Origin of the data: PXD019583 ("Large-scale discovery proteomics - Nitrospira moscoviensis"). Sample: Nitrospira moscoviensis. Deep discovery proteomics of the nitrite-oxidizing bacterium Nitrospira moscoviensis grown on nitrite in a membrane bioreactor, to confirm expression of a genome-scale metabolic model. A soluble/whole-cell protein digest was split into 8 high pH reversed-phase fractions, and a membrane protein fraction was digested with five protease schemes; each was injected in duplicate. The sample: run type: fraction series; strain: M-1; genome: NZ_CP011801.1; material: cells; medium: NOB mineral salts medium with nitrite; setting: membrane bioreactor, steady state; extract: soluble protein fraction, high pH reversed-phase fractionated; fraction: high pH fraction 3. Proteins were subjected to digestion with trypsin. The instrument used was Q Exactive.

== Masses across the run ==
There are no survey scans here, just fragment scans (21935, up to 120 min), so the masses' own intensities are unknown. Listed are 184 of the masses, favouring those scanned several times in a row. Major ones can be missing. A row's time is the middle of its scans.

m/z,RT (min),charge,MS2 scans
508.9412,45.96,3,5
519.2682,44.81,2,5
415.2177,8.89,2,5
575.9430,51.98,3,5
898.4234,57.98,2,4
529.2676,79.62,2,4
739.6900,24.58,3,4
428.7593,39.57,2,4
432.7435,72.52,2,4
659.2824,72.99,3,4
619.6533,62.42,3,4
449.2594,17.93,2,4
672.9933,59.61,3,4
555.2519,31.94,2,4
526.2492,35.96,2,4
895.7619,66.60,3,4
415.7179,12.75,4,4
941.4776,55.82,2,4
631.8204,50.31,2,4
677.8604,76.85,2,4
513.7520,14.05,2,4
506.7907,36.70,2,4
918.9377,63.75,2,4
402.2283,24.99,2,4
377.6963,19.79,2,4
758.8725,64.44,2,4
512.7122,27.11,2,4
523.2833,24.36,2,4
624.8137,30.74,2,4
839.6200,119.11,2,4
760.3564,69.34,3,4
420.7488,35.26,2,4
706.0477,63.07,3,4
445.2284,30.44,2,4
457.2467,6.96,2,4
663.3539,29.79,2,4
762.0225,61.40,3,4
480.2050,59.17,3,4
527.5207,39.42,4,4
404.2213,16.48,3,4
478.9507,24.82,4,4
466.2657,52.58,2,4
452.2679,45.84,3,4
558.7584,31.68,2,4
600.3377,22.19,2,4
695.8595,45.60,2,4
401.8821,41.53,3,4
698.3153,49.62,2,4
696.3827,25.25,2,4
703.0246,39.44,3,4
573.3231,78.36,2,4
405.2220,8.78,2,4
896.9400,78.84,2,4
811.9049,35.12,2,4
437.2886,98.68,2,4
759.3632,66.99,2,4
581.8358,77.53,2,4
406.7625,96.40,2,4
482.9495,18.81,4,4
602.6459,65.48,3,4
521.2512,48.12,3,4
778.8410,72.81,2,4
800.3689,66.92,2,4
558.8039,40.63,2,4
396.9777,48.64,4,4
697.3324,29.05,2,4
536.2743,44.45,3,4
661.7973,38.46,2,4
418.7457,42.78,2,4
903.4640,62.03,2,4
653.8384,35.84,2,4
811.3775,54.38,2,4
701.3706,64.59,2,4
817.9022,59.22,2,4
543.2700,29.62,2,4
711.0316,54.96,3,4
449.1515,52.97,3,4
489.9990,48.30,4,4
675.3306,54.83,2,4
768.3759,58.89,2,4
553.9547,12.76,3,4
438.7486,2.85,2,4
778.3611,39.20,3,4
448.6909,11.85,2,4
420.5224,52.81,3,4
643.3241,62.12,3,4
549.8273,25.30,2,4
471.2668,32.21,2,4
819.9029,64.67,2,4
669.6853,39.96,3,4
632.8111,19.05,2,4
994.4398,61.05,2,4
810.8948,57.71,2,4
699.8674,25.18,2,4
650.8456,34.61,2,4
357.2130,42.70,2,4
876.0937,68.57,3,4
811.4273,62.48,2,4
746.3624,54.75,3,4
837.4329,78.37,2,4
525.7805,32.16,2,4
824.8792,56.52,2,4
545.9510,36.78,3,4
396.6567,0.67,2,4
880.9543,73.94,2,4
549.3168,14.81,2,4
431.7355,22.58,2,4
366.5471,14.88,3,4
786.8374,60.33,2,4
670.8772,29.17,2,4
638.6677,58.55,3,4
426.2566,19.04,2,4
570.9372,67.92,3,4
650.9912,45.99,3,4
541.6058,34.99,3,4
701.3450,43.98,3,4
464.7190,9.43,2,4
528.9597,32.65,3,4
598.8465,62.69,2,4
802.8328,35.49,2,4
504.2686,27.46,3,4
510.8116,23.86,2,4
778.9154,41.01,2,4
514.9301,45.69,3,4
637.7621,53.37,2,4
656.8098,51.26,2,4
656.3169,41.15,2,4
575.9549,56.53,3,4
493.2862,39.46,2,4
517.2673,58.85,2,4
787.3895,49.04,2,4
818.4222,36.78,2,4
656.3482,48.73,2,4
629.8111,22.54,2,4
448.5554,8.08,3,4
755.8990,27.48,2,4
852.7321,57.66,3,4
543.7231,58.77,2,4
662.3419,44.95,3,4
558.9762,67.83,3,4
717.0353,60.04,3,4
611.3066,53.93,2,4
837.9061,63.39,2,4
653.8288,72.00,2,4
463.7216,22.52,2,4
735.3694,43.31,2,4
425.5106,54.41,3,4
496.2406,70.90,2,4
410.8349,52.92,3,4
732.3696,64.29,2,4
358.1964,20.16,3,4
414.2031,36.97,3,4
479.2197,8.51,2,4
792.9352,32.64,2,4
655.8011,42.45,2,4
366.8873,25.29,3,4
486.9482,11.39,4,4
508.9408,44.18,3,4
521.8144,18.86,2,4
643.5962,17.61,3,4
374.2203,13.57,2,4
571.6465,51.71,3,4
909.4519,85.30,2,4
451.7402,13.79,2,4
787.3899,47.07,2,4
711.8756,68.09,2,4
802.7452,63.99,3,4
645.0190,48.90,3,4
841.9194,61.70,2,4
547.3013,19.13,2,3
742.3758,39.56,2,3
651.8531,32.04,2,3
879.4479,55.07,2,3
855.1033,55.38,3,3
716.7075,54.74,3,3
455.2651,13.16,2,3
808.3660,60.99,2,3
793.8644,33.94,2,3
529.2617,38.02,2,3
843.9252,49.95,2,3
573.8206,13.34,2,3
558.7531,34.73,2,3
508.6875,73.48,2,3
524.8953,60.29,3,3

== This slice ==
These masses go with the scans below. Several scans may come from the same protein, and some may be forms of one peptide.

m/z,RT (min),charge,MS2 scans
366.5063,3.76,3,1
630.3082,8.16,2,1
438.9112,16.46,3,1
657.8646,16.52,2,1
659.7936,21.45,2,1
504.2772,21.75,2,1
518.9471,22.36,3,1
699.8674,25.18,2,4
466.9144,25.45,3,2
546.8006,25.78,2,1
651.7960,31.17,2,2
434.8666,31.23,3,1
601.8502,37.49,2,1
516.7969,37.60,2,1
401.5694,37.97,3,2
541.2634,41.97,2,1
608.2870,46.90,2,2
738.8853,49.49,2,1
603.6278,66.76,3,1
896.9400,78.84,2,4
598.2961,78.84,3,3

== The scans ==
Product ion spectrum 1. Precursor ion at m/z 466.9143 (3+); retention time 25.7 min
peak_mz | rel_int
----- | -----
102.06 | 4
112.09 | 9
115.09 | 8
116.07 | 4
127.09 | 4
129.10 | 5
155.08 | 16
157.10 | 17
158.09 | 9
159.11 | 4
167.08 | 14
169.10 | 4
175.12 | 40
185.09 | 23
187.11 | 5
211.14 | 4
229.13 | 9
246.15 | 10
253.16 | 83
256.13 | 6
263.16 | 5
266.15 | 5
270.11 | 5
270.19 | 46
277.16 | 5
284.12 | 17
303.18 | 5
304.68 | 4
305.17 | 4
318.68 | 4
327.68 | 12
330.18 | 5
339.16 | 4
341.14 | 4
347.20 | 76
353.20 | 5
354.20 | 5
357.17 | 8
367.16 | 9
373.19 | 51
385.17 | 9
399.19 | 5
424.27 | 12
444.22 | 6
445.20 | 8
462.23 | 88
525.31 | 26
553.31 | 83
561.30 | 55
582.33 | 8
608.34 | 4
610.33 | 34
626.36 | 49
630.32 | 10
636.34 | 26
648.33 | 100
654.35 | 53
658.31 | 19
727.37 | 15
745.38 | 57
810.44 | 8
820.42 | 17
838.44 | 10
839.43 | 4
Peptide call: LRPGETPSVDTAR
Chance of being right: 99%
Source protein: DNA-directed RNA polymerase subunit beta (rpoB, A0A0K2GAJ6)
Labelled peaks:
102.06  immonium E
112.09  immonium R-NH3
127.09  b2-NH3²⁺
155.08  int. PG
157.10  int. PS-CO
158.09  y1-NH3
159.11  int. SV-CO
167.08  int. PS-H2O
169.10  int. SV-H2O
175.12  y1
185.09  int. PS
187.11  int. SV
229.13  y2-NH3
246.15  y2
253.16  b2-NH3
270.19  b2
277.16  b5²⁺
284.12  int. PGE
318.68  b6-H2O²⁺
327.68  b6²⁺
330.18  y3-NH3
347.20  y3
373.19  y7²⁺
385.17  int. PGET
399.19  int. PSVD
424.27  b4
444.22  y4-H2O
445.20  y4-NH3
462.23  y4
525.31  a5
553.31  b5
561.30  y5
626.36  a6
630.32  y6-H2O
636.34  b6-H2O
648.33  y6
654.35  b6
727.37  y7-H2O
745.38  y7
810.44  a8
820.42  b8-H2O
838.44  b8

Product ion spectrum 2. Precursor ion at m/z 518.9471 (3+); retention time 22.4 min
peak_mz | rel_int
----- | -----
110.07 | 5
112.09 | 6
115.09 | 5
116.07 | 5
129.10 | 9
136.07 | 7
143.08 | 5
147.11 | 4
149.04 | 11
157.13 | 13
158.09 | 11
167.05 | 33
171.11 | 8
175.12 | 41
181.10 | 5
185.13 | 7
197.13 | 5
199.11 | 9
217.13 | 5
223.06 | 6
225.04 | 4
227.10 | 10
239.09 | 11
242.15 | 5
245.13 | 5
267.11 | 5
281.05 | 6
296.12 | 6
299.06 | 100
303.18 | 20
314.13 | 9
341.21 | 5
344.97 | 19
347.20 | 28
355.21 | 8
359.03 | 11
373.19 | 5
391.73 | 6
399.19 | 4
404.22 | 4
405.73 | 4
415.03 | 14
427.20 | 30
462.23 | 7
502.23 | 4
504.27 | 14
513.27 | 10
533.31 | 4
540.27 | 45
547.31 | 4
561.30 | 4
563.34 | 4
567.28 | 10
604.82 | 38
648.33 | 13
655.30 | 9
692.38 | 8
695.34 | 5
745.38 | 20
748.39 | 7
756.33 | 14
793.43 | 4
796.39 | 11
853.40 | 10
Relative to scan 1, this peptide measures about 156.10 Da heavier. Recurring here: that scan's y1, y3, y4, y5, y6, y7 and y7²⁺. Moved by the same mass, divided by the ion's charge: scan 1's b5²⁺ to 355.21 (b6²⁺ here), b6²⁺ to 405.73 (b7²⁺ here).
Peptide call: RLRPGETPSVDTAR
Chance of being right: 99%
Source protein: DNA-directed RNA polymerase subunit beta (rpoB, A0A0K2GAJ6)
Labelled peaks:
112.09  immonium R-NH3
158.09  y1-NH3
175.12  y1
347.20  y3
355.21  b6²⁺
373.19  y7²⁺
399.19  int. PSVD
405.73  b7²⁺
462.23  y4
513.27  parent-NH3³⁺
547.31  b10²⁺
561.30  y5
563.34  b5-NH3
604.82  b11²⁺
648.33  y6
692.38  b6-NH3
745.38  y7
793.43  b7-NH3
Likely interfering peptide: AAVTQYATGR (2+), giving b2 143.08, b3 242.15, y4 404.22, y5 567.28, y6 695.34, y7 796.39

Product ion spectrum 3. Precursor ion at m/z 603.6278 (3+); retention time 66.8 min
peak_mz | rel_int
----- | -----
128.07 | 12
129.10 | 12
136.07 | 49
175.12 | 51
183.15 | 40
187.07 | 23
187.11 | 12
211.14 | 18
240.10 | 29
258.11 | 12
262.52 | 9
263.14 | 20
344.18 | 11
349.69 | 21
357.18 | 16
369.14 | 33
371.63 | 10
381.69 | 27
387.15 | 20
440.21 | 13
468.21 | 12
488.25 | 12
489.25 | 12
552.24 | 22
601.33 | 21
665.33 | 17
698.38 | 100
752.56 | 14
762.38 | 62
Peptide call: EQEVYVGELPLM[Oxidation]TER
Chance of being right: 90%
Source protein: DNA-directed RNA polymerase subunit beta (rpoB, A0A0K2GAJ6)
Labelled peaks:
136.07  immonium Y
175.12  y1
183.15  int. LP-CO
187.07  int. GE
211.14  int. LP
240.10  b2-H2O
258.11  b2
263.14  int. VY
349.69  y6-CH4SO²⁺
357.18  int. QEV
369.14  b3-H2O
381.69  y6²⁺
387.15  b3
468.21  b4-H2O
488.25  y4-CH4SO
552.24  y4
601.33  y5-CH4SO
665.33  y5
698.38  y6-CH4SO
762.38  y6

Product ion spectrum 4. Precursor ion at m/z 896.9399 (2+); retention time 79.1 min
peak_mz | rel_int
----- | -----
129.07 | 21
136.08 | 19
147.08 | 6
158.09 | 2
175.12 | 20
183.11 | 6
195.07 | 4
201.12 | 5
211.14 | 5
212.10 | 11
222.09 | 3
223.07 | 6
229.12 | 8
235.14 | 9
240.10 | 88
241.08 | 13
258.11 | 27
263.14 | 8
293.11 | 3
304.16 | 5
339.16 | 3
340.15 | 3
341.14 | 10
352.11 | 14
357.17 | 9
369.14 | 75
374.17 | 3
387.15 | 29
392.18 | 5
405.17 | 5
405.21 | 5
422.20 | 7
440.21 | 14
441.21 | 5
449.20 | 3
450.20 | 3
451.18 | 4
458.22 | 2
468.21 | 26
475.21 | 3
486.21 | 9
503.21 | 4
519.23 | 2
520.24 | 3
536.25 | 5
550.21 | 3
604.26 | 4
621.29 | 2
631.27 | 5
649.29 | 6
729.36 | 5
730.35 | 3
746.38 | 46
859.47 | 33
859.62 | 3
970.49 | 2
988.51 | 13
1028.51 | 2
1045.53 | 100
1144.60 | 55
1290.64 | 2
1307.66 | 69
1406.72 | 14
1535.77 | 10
Compared with scan 3, this peptide measures about 16.00 Da lighter. Shared peaks include that scan's b2, b3 and y1. Moved by the same mass: that scan's y4 to 536.25, y6 to 746.38.
Peptide call: EQEVYVGELPLMTER
Chance of being right: 99%
Source protein: DNA-directed RNA polymerase subunit beta (rpoB, A0A0K2GAJ6)
Labelled peaks:
136.08  immonium Y
158.09  y1-NH3
175.12  y1
201.12  int. EV-CO
211.14  int. LP
229.12  int. EV
235.14  int. VY-CO
240.10  b2-H2O
241.08  b2-NH3
258.11  b2
263.14  int. VY
304.16  y2
339.16  int. QEV-H2O
357.17  int. QEV
369.14  b3-H2O
374.17  int. EVY-H2O
387.15  b3
392.18  int. EVY
405.21  y3
449.20  int. YVGE
458.22  a4
468.21  b4-H2O
486.21  b4
520.24  int. QEVY
536.25  y4
621.29  a5
631.27  b5-H2O
649.29  b5
729.36  y6-NH3
746.38  y6
859.47  y7
988.51  y8
1028.51  y9-NH3
1045.53  y9
1144.60  y10
1290.64  y11-NH3
1307.66  y11
1406.72  y12
1535.77  y13

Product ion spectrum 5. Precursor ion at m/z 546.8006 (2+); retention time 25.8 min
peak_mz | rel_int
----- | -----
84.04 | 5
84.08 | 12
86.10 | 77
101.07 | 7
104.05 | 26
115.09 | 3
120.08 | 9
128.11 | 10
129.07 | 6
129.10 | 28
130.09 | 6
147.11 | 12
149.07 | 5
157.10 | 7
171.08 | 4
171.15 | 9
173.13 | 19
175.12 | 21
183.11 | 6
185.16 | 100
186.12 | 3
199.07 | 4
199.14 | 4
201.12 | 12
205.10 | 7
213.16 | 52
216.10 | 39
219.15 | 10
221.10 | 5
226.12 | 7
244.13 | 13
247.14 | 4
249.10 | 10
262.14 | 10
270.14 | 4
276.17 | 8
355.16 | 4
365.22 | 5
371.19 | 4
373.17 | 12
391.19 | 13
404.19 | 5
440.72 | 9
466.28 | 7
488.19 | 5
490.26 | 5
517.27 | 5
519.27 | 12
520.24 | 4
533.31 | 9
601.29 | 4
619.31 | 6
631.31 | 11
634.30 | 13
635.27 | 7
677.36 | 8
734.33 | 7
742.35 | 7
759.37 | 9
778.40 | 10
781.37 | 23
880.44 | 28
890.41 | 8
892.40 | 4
Peptide call: LVVFDKEDK
Chance of being right: 99%
Source protein: DNA-directed RNA polymerase subunit beta (rpoB, A0A0K2GAJ6)
Labelled peaks:
84.04  immonium E-H2O
84.08  immonium K-NH3
86.10  immonium L/I
120.08  immonium F
129.10  y1-H2O
130.09  y1-NH3
147.11  y1
171.15  int. VV-CO
185.16  a2
199.14  int. VV
213.16  b2
219.15  int. VF-CO
244.13  y2-H2O
247.14  int. VF
262.14  y2
373.17  y3-H2O
440.72  y7²⁺
488.19  int. DKED
490.26  int. VFDK
519.27  y4
520.24  int. FDKE
634.30  y5
781.37  y6
880.44  y7
Likely interfering peptide: VTMQNLNDR (2+), giving y1 175.12, b2 201.12, y3 404.19, y4 517.27, y5 631.31, y6 759.37, y7 890.41

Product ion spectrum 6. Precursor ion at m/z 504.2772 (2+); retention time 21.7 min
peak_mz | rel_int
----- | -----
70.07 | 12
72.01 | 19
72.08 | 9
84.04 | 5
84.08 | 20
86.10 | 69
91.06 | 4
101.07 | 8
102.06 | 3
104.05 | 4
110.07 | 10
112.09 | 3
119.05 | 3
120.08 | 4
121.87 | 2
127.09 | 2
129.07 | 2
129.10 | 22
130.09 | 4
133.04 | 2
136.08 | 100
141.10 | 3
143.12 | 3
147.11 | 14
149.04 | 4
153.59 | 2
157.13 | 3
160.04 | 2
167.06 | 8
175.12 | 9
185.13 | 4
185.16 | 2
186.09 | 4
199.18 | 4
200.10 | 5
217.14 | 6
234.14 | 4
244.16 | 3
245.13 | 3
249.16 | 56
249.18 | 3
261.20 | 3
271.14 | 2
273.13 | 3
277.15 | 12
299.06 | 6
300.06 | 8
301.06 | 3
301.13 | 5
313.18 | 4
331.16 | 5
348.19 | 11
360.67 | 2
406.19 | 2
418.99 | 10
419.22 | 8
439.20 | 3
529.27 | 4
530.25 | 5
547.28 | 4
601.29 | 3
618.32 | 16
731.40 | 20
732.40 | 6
Peptide call: YIIAQANSK
Chance of being right: 99%
Source protein: DNA-directed RNA polymerase subunit beta (rpoB, A0A0K2GAJ6)
Labelled peaks:
84.04  immonium Q-NH3
84.08  immonium K-NH3
86.10  immonium L/I
101.07  immonium Q
129.10  y1-H2O
130.09  y1-NH3
136.08  immonium Y
147.11  y1
157.13  int. IA-CO
185.13  int. IA
186.09  int. AN
200.10  int. AQ
234.14  y2
249.16  a2
271.14  int. AQA
277.15  b2
313.18  int. IAQ
331.16  y3-NH3
348.19  y3
419.22  y4
529.27  y5-H2O
530.25  y5-NH3
547.28  y5
601.29  y6-NH3
618.32  y6
731.40  y7

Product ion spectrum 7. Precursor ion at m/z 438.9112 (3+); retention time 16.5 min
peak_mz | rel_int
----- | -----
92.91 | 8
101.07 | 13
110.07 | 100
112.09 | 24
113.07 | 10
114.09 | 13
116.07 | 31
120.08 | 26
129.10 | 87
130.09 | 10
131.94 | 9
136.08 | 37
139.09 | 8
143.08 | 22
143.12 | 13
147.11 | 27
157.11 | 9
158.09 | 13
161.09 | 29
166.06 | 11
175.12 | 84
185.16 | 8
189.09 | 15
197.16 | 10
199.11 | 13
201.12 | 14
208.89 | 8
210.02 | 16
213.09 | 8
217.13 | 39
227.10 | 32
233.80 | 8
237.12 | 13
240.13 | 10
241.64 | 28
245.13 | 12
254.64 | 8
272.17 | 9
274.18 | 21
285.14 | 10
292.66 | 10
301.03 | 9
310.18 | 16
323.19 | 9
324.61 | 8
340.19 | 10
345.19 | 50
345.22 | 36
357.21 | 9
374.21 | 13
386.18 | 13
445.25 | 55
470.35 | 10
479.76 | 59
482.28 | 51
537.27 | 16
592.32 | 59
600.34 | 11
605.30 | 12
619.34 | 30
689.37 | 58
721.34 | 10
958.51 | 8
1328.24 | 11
Peptide call: KLDPEIHHGLR
Chance of being right: 99%
Source protein: DNA-directed RNA polymerase subunit beta (rpoB, A0A0K2GAJ6)
Labelled peaks:
110.07  immonium H
112.09  immonium R-NH3
157.11  y1-H2O
158.09  y1-NH3
175.12  y1
241.64  y4²⁺
310.18  y5²⁺
340.19  b3-NH3
345.22  y3
357.21  b3
479.76  y8²⁺
482.28  y4
537.27  y9²⁺
619.34  y5
958.51  y8

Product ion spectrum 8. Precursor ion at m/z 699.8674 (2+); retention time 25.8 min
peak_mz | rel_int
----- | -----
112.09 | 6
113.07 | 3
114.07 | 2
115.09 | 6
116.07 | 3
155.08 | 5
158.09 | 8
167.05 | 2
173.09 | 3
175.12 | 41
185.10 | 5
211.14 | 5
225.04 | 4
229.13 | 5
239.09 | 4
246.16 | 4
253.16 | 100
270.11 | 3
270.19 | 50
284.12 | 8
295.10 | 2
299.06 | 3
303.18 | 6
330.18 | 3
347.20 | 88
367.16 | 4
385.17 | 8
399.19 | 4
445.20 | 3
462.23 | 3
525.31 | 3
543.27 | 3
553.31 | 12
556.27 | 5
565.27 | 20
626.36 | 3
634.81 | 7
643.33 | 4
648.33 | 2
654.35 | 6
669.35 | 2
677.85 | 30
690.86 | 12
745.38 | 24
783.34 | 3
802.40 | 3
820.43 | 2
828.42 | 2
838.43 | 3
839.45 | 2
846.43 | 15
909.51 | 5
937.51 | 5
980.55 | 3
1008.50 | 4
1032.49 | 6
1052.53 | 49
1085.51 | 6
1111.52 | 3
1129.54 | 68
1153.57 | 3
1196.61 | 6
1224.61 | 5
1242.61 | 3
The same neutral mass as scan 1, in a different charge state and at about the same time. Recurring here: scan 1's b6, b8, y1, y2, y3, y4, y6 and y7.
Peptide call: LRPGETPSVDTAR
Chance of being right: 99%
Source protein: DNA-directed RNA polymerase subunit beta (rpoB, A0A0K2GAJ6)
Labelled peaks:
112.09  immonium R-NH3
155.08  int. PG
158.09  y1-NH3
173.09  int. TA
175.12  y1
229.13  y2-NH3
246.16  y2
253.16  b2-NH3
270.19  b2
284.12  int. PGE
330.18  y3-NH3
347.20  y3
385.17  int. PGET
399.19  int. PSVD
445.20  y4-NH3
462.23  y4
525.31  a5
553.31  b5
556.27  y11-H2O²⁺
565.27  y11²⁺
626.36  a6
634.81  y12-NH3²⁺
643.33  y12²⁺
648.33  y6
654.35  b6
690.86  parent-H2O²⁺
745.38  y7
820.43  b8-H2O
828.42  y8-H2O
838.43  b8
846.43  y8
909.51  a9
937.51  b9
1032.49  y10
1052.53  b10
1111.52  y11-H2O
1129.54  y11
1153.57  b11
1224.61  b12

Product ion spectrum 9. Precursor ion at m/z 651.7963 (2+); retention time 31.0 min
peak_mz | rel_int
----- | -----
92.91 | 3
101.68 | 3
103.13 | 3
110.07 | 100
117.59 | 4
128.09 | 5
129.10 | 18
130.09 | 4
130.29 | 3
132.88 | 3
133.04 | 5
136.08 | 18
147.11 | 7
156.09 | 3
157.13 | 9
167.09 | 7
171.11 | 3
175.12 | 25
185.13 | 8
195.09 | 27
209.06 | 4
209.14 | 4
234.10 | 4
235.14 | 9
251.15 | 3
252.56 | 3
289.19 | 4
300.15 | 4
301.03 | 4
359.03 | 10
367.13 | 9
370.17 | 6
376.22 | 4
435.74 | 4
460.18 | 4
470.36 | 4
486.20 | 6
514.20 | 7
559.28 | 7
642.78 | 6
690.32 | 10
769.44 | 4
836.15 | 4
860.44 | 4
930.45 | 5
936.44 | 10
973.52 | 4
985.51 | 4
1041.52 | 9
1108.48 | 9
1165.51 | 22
Peptide call: HGGDFVMATPDR
Chance of being right: 99%
Source protein: DNA-directed RNA polymerase subunit beta (rpoB, A0A0K2GAJ6)
Labelled peaks:
110.07  immonium H
167.09  a2
175.12  y1
195.09  b2
234.10  b3-H2O
367.13  b4
370.17  y3-NH3
486.20  a5
514.20  b5
559.28  y5
642.78  parent-H2O²⁺
690.32  y6
936.44  y8
1108.48  y10
1165.51  y11

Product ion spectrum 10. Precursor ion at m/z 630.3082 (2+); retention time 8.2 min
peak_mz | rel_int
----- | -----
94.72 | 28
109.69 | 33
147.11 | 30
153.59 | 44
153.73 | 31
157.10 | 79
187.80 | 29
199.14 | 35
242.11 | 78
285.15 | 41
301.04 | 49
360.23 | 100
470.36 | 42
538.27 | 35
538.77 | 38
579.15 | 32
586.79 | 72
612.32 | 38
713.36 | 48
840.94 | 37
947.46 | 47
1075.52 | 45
Peptide call: SPGASFTHDKGR
Chance of being right: 99%
Source protein: DNA-directed RNA polymerase subunit beta (rpoB, A0A0K2GAJ6)
Labelled peaks:
157.10  a2
242.11  b3
360.23  y3
538.27  y10²⁺
538.77  y10²⁺+i
586.79  y11²⁺
612.32  y5
713.36  y6
947.46  y8
1075.52  y10

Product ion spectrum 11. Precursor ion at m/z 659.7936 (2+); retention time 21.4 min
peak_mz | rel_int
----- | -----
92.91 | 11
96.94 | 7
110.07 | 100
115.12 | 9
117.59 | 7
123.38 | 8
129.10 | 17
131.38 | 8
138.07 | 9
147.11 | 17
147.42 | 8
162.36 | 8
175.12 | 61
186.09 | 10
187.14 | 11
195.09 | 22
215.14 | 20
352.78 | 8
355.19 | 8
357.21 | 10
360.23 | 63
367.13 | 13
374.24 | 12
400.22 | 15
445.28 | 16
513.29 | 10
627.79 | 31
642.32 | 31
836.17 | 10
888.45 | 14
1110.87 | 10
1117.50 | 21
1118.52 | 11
Against scan 9, this peptide measures about 15.99 Da heavier. Recurring here: scan 9's b2, b4 and y1.
Peptide call: HGGDFVM[Oxidation]ATPDR
Chance of being right: 90%
Source protein: DNA-directed RNA polymerase subunit beta (rpoB, A0A0K2GAJ6)
Labelled peaks:
110.07  immonium H
175.12  y1
195.09  b2
367.13  b4
642.32  y6-CH4SO

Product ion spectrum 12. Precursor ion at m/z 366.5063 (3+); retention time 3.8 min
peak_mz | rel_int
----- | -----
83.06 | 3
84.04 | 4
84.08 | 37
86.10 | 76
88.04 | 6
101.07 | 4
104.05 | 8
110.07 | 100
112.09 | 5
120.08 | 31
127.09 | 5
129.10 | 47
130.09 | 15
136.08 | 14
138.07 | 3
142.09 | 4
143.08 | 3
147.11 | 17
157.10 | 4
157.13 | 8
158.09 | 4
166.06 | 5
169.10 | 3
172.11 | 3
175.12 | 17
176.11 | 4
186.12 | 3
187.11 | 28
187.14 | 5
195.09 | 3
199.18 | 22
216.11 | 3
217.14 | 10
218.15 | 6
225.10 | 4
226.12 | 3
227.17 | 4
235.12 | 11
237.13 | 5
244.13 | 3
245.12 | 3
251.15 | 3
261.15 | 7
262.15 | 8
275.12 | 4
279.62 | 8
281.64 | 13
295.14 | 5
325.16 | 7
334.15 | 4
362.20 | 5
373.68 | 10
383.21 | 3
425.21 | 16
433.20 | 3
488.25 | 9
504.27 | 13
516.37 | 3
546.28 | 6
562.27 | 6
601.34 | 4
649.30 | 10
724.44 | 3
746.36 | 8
Peptide call: DVHPSHYSR
Chance of being right: 99%
Source protein: DNA-directed RNA polymerase subunit beta (rpoB, A0A0K2GAJ6)
Labelled peaks:
88.04  a1
110.07  immonium H
112.09  immonium R-NH3
136.08  immonium Y
158.09  y1-NH3
175.12  y1
187.11  a2
245.12  y2-NH3
262.15  y2
281.64  y4²⁺
295.14  y7³⁺
325.16  y5²⁺
334.15  b3-H2O
373.68  y6²⁺
425.21  y3
433.20  y7-H2O²⁺
562.27  y4
649.30  y5
746.36  y6

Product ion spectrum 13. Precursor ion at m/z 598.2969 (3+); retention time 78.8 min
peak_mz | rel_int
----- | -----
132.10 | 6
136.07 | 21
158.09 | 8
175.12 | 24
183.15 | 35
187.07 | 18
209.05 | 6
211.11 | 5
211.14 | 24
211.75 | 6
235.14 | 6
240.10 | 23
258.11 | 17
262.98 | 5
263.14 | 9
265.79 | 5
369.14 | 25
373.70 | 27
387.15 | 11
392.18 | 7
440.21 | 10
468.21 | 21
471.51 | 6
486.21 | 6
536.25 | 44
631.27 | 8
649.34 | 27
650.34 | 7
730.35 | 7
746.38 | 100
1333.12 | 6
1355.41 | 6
Same neutral mass as scan 4, at another charge and at about the same time. The peaks in common include that scan's b2, b3, b4, y1, y4 and y6.
Peptide call: EQEVYVGELPLMTER
Chance of being right: 99%
Source protein: DNA-directed RNA polymerase subunit beta (rpoB, A0A0K2GAJ6)
Labelled peaks:
136.07  immonium Y
158.09  y1-NH3
175.12  y1
183.15  int. LP-CO
187.07  int. GE
211.14  int. LP
235.14  int. VY-CO
240.10  b2-H2O
258.11  b2
263.14  int. VY
369.14  b3-H2O
373.70  y6²⁺
387.15  b3
392.18  int. EVY
468.21  b4-H2O
486.21  b4
536.25  y4
631.27  b5-H2O
649.34  y5
746.38  y6

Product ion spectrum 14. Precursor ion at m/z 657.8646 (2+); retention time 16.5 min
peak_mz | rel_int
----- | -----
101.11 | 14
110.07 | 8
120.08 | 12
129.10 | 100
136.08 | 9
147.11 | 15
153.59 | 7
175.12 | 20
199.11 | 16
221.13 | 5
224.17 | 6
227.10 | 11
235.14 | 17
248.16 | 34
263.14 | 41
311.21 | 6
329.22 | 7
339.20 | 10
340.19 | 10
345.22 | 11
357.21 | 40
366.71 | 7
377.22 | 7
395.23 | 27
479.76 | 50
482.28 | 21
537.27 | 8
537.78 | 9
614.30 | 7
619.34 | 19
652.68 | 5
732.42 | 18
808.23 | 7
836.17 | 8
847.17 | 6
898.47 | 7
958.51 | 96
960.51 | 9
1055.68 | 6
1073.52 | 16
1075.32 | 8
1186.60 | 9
Same neutral mass as scan 7, at another charge and at about the same time. The peaks in common include that scan's b3, y1, y3, y4, y5, y8, y8²⁺ and y9²⁺.
Peptide call: KLDPEIHHGLR
Chance of being right: 99%
Source protein: DNA-directed RNA polymerase subunit beta (rpoB, A0A0K2GAJ6)
Labelled peaks:
101.11  a1
110.07  immonium H
175.12  y1
199.11  int. PE-CO
224.17  b2-H2O
227.10  int. PE
329.22  a3
339.20  b3-H2O
340.19  b3-NH3
345.22  y3
357.21  b3
366.71  y6²⁺
479.76  y8²⁺
482.28  y4
537.27  y9²⁺
537.78  y9²⁺+i
614.30  int. PEIHH
619.34  y5
732.42  y6
958.51  y8

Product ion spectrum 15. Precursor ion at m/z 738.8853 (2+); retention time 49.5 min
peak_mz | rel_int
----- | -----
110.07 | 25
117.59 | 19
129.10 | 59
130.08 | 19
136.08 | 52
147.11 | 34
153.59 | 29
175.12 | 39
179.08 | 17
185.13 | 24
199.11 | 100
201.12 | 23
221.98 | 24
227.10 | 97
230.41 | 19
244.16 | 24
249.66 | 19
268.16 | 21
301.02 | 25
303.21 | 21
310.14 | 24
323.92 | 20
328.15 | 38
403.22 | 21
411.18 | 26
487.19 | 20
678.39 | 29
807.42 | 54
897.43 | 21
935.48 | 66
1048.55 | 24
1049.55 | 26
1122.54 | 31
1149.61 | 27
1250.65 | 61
Peptide call: PETTLQEFVERK
Chance of being right: 99%
Source protein: DNA-directed RNA polymerase subunit beta (rpoB, A0A0K2GAJ6)
Labelled peaks:
129.10  y1-H2O
130.08  y1-NH3
147.11  y1
199.11  a2
227.10  b2
303.21  y2
310.14  b3-H2O
328.15  b3
411.18  b4-H2O
678.39  y5
807.42  y6
935.48  y7
1048.55  y8
1049.55  y8+i
1149.61  y9
1250.65  y10

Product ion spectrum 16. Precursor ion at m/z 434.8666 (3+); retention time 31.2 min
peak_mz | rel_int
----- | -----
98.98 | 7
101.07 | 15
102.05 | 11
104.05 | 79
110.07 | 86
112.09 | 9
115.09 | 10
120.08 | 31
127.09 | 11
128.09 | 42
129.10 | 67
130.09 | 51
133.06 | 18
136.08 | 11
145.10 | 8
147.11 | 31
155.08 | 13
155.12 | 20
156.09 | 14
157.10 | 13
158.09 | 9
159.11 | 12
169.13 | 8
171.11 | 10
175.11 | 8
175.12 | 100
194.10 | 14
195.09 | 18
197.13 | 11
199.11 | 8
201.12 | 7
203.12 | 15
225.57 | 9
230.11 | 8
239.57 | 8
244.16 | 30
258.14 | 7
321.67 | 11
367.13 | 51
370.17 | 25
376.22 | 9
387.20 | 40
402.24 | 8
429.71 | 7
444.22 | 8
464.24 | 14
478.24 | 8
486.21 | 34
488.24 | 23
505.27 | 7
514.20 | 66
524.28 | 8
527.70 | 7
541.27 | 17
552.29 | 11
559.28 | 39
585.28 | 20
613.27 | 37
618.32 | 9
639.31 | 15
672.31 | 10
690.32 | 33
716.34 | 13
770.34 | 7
The same neutral mass as scan 9, in a different charge state and at about the same time. The peaks in common include scan 9's b2, b4, b5, y1, y5 and y6.
Peptide call: HGGDFVMATPDR
Chance of being right: 99%
Source protein: DNA-directed RNA polymerase subunit beta (rpoB, A0A0K2GAJ6)
Labelled peaks:
104.05  immonium M
110.07  immonium H
112.09  immonium R-NH3
120.08  immonium F
158.09  y1-NH3
171.11  int. TP-CO
175.12  y1
194.10  y3²⁺
195.09  b2
199.11  int. TP
367.13  b4
370.17  y3-NH3
387.20  y3
486.21  a5
488.24  y4
514.20  b5
541.27  y5-H2O
559.28  y5
585.28  a6
613.27  b6
672.31  y6-H2O
690.32  y6

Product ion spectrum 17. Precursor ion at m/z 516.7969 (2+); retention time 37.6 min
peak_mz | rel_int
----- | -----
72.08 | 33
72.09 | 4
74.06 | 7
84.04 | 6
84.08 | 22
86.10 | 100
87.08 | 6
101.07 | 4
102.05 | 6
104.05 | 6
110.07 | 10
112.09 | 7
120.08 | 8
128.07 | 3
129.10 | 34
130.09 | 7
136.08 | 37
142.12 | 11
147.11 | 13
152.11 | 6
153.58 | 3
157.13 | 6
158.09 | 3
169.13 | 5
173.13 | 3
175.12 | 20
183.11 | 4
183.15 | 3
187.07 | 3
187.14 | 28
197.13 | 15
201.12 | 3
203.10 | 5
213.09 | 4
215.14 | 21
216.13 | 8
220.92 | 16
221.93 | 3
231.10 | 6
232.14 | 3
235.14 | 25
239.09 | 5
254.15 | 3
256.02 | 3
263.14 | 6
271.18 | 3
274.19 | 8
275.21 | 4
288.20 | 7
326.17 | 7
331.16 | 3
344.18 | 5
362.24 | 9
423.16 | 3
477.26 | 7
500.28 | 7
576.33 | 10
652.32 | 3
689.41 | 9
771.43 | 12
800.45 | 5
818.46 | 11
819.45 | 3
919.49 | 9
Peptide call: LTELVDSKK
Chance of being right: 99%
Source protein: DNA-directed RNA polymerase subunit beta (rpoB, A0A0K2GAJ6)
Labelled peaks:
72.08  immonium V
74.06  immonium T
84.04  immonium E-H2O
84.08  immonium K-NH3
86.10  immonium L/I
102.05  immonium E
129.10  y1-H2O
130.09  y1-NH3
147.11  y1
187.14  a2
197.13  b2-H2O
203.10  int. TE-CO
213.09  int. TE-H2O
215.14  b2
216.13  int. SK
231.10  int. TE
275.21  y2
326.17  b3-H2O
344.18  b3
362.24  y3
477.26  y4
576.33  y5
689.41  y6
800.45  y7-H2O
818.46  y7
919.49  y8

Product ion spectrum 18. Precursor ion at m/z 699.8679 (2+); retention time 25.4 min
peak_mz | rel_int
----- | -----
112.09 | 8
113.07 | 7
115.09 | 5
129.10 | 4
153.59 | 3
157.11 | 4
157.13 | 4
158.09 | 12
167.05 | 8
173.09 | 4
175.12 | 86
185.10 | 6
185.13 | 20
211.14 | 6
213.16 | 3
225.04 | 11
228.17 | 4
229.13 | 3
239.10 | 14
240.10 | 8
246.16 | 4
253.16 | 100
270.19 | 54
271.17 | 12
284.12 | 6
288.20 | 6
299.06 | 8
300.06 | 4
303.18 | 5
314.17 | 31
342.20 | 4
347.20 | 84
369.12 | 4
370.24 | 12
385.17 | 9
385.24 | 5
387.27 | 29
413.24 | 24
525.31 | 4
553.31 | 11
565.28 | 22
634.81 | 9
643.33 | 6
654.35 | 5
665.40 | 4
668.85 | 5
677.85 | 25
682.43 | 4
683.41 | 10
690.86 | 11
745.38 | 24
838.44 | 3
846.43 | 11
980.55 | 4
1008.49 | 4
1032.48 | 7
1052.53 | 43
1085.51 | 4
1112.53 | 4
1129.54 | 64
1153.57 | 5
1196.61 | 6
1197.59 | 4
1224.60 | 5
Same neutral mass as scan 1, at another charge and at about the same time. Recurring here: that scan's b2, b5, b6, b8, y1, y2, y3 and y7.
Peptide call: LRPGETPSVDTAR
Chance of being right: 99%
Source protein: DNA-directed RNA polymerase subunit beta (rpoB, A0A0K2GAJ6)
Labelled peaks:
112.09  immonium R-NH3
157.11  y1-H2O
158.09  y1-NH3
173.09  int. TA
175.12  y1
229.13  y2-NH3
246.16  y2
253.16  b2-NH3
270.19  b2
284.12  int. PGE
347.20  y3
385.17  int. PGET
525.31  a5
553.31  b5
565.28  y11²⁺
634.81  y12-NH3²⁺
643.33  y12²⁺
654.35  b6
690.86  parent-H2O²⁺
745.38  y7
838.44  b8
846.43  y8
1052.53  b10
1129.54  y11
1153.57  b11

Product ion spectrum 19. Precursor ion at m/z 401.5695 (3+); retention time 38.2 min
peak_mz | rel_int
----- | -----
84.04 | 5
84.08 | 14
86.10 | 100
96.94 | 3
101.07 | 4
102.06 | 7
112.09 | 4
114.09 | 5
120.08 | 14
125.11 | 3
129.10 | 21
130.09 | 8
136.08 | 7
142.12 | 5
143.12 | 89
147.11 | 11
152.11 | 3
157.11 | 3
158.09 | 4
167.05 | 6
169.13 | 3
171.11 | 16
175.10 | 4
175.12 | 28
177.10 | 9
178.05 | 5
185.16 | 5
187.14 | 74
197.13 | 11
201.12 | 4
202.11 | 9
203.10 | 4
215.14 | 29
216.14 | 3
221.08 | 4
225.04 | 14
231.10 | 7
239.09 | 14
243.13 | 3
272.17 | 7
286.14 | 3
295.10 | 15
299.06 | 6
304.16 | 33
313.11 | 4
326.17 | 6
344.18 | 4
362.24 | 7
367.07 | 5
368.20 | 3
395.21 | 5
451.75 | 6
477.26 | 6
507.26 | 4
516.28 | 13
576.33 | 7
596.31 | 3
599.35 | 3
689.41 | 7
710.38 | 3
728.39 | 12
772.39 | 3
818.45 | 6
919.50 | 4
Relative to scan 17, the neutral mass is about 170.11 Da heavier. The peaks in common include scan 17's y1, y3, y4, y5, y6, y7 and y8.
Peptide call: AVLTELVDSKK
Chance of being right: 99%
Source protein: DNA-directed RNA polymerase subunit beta (rpoB, A0A0K2GAJ6)
Labelled peaks:
84.04  immonium E-H2O
84.08  immonium K-NH3
86.10  immonium L/I
102.06  immonium E
129.10  y1-H2O
130.09  y1-NH3
143.12  a2
147.11  y1
171.11  b2
326.17  int. LTE-H2O
344.18  int. LTE
362.24  y3
477.26  y4
576.33  y5
689.41  y6
818.45  y7
919.50  y8

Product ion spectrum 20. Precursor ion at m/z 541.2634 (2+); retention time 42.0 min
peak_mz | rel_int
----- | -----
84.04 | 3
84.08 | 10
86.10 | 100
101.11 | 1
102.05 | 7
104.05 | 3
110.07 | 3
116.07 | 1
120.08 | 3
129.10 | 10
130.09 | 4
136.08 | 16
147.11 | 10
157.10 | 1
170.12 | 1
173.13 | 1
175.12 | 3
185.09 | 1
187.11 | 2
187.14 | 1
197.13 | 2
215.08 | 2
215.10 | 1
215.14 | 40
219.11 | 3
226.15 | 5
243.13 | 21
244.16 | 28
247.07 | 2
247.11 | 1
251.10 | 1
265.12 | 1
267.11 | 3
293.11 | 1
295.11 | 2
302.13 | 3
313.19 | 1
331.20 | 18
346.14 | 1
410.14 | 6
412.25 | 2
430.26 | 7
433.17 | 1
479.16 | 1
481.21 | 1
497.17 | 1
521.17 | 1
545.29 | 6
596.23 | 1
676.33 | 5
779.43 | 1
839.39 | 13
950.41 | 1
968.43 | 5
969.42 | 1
Peptide call: IEYMDVSPK
Chance of being right: 99%
Source protein: DNA-directed RNA polymerase subunit beta (rpoB, A0A0K2GAJ6)
Labelled peaks:
84.04  immonium E-H2O
84.08  immonium K-NH3
86.10  immonium L/I
101.11  immonium K
102.05  immonium E
104.05  immonium M
129.10  y1-H2O
130.09  y1-NH3
136.08  immonium Y
147.11  y1
157.10  int. SP-CO
185.09  int. SP
187.11  int. VS
215.10  int. DV
215.14  a2
226.15  y2-H2O
243.13  b2
244.16  y2
247.07  int. MD
265.12  int. EY-CO
267.11  int. YM-CO
293.11  int. EY
295.11  int. YM
302.13  int. DVS
313.19  y3-H2O
331.20  y3
346.14  int. MDV
410.14  int. YMD
412.25  y4-H2O
430.26  y4
433.17  int. MDVS
545.29  y5
676.33  y6
839.39  y7
968.43  y8

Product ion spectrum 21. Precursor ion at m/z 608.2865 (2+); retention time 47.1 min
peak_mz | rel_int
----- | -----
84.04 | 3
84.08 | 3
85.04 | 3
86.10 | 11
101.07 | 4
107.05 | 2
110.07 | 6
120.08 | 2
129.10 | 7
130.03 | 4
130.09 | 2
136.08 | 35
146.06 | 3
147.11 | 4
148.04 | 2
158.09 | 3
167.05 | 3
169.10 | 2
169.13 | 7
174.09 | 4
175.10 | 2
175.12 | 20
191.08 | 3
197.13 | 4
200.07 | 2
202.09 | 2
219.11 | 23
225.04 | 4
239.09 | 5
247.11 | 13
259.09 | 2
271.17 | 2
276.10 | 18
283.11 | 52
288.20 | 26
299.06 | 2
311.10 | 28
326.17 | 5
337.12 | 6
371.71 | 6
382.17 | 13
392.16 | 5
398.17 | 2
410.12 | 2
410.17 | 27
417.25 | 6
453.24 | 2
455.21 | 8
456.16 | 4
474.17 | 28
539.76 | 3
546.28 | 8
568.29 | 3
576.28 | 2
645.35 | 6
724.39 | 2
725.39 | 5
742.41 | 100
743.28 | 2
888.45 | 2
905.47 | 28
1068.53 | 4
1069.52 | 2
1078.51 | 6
Peptide call: M[Oxidation]YYPVEEIR
Chance of being right: 99%
Source protein: DNA-directed RNA polymerase subunit beta (rpoB, A0A0K2GAJ6)
Labelled peaks:
84.04  immonium E-H2O
86.10  immonium L/I
136.08  immonium Y
158.09  y1-NH3
169.13  int. PV-CO
175.12  y1
197.13  int. PV
247.11  b2-CH4SO
259.09  int. EE
271.17  y2-NH3
283.11  a2
288.20  y2
311.10  b2
326.17  int. PVE
371.71  y6²⁺
410.17  b3-CH4SO
417.25  y3
453.24  y7²⁺
455.21  int. PVEE
456.16  b3-H2O
474.17  b3
546.28  y4
568.29  int. PVEEI
645.35  y5
724.39  y6-H2O
725.39  y6-NH3
742.41  y6
888.45  y7-NH3
905.47  y7
1068.53  y8

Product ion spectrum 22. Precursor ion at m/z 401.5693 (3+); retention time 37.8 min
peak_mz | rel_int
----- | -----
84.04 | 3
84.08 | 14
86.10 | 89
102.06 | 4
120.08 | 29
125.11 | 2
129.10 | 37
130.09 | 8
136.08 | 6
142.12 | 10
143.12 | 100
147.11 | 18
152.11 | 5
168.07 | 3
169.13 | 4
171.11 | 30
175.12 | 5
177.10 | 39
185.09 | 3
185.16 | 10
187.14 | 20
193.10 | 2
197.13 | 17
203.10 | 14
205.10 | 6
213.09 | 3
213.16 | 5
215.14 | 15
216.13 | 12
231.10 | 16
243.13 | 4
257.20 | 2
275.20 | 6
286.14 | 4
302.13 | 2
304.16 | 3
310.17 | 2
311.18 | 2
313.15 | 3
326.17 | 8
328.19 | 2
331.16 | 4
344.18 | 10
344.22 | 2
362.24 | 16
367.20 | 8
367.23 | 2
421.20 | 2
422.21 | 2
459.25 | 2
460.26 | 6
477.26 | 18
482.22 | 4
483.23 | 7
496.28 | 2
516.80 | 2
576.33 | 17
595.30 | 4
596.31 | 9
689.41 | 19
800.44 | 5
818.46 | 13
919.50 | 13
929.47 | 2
The same precursor as scan 19 and at about the same time. The peaks in common include that scan's b2, y1, y3, y4, y5, y6, y7 and y8.
Peptide call: AVLTELVDSKK
Chance of being right: 99%
Source protein: DNA-directed RNA polymerase subunit beta (rpoB, A0A0K2GAJ6)
Labelled peaks:
84.04  immonium E-H2O
84.08  immonium K-NH3
86.10  immonium L/I
102.06  immonium E
129.10  y1-H2O
130.09  y1-NH3
143.12  a2
147.11  y1
171.11  b2
185.16  int. VL-CO
187.14  int. LT-CO
197.13  int. LT-H2O
203.10  int. TE-CO
213.09  int. TE-H2O
213.16  int. VL
215.14  int. LT
216.13  int. SK
231.10  int. TE
243.13  int. EL
257.20  y2-H2O
275.20  y2
302.13  int. VDS
313.15  int. DSK-H2O
326.17  int. LTE-H2O
328.19  int. LVD
331.16  int. DSK
344.18  int. LTE
362.24  y3
367.23  b4-H2O
459.25  y4-H2O
460.26  y8²⁺
477.26  y4
496.28  b5-H2O
516.80  y9²⁺
576.33  y5
689.41  y6
800.44  y7-H2O
818.46  y7
919.50  y8

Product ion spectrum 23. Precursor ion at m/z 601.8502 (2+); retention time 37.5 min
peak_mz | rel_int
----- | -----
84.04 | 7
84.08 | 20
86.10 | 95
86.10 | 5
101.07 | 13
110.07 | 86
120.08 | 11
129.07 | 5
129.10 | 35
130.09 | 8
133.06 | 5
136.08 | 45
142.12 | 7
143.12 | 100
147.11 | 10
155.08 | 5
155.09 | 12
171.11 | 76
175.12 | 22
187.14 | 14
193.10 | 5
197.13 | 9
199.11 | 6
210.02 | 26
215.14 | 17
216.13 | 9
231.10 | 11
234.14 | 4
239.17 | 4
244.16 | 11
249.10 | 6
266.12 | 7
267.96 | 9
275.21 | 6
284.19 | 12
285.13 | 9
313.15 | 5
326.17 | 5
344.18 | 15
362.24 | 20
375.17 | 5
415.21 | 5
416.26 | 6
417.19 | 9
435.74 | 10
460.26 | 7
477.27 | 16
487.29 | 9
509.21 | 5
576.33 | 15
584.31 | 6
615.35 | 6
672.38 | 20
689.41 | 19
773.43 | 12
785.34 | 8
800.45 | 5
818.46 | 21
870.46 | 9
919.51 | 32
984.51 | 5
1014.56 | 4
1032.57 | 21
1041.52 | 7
The same neutral mass as scan 22, at another charge and at about the same time. The peaks in common include scan 22's y2, y3, y4, y5, y6, y7, y8 and y8²⁺.
Peptide call: AVLTELVDSKK
Chance of being right: 99%
Source protein: DNA-directed RNA polymerase subunit beta (rpoB, A0A0K2GAJ6)
Labelled peaks:
84.04  immonium E-H2O
84.08  immonium K-NH3
86.10  immonium L/I
129.10  y1-H2O
130.09  y1-NH3
143.12  a2
147.11  y1
171.11  b2
187.14  int. LT-CO
197.13  int. LT-H2O
215.14  int. LT
216.13  int. SK
231.10  int. TE
275.21  y2
284.19  b3
326.17  int. LTE-H2O
344.18  int. LTE
362.24  y3
415.21  int. LVDS
460.26  y8²⁺
477.27  y4
576.33  y5
672.38  y6-NH3
689.41  y6
800.45  y7-H2O
818.46  y7
919.51  y8
1014.56  y9-H2O
1032.57  y9

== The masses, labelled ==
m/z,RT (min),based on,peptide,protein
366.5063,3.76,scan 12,DVHPSHYSR,rpoB
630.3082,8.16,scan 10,SPGASFTHDKGR,rpoB
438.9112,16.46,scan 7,KLDPEIHHGLR,rpoB
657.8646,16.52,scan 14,KLDPEIHHGLR,rpoB
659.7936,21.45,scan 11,HGGDFVM[Oxidation]ATPDR,rpoB
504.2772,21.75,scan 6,YIIAQANSK,rpoB
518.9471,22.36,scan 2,RLRPGETPSVDTAR,rpoB
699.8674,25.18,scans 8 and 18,LRPGETPSVDTAR,rpoB
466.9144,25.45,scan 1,LRPGETPSVDTAR,rpoB
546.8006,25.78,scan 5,LVVFDKEDK,rpoB
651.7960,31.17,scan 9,HGGDFVMATPDR,rpoB
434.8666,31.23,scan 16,HGGDFVMATPDR,rpoB
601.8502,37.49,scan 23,AVLTELVDSKK,rpoB
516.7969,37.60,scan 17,LTELVDSKK,rpoB
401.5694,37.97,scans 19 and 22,AVLTELVDSKK,rpoB
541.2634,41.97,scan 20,IEYMDVSPK,rpoB
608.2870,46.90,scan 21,M[Oxidation]YYPVEEIR,rpoB
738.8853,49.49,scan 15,PETTLQEFVERK,rpoB
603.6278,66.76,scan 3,EQEVYVGELPLM[Oxidation]TER,rpoB
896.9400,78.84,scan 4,EQEVYVGELPLMTER,rpoB
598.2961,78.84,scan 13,EQEVYVGELPLMTER,rpoB

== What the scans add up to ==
- Scans 1, 2, 3, 4, 5, 6, 7, 8, 9, 10, 11, 12, 13, 14, 15, 16, 17, 18, 19, 20, 21, 22 and 23: 14 peptides of DNA-directed RNA polymerase subunit beta (rpoB, A0A0K2GAJ6). These scans cover residues 2-13, 106-114, 125-139, 158-169, 229-237, 246-256, 304-314, 376-389, 556-564, 621-629 and 645-665 of its 1318 residues.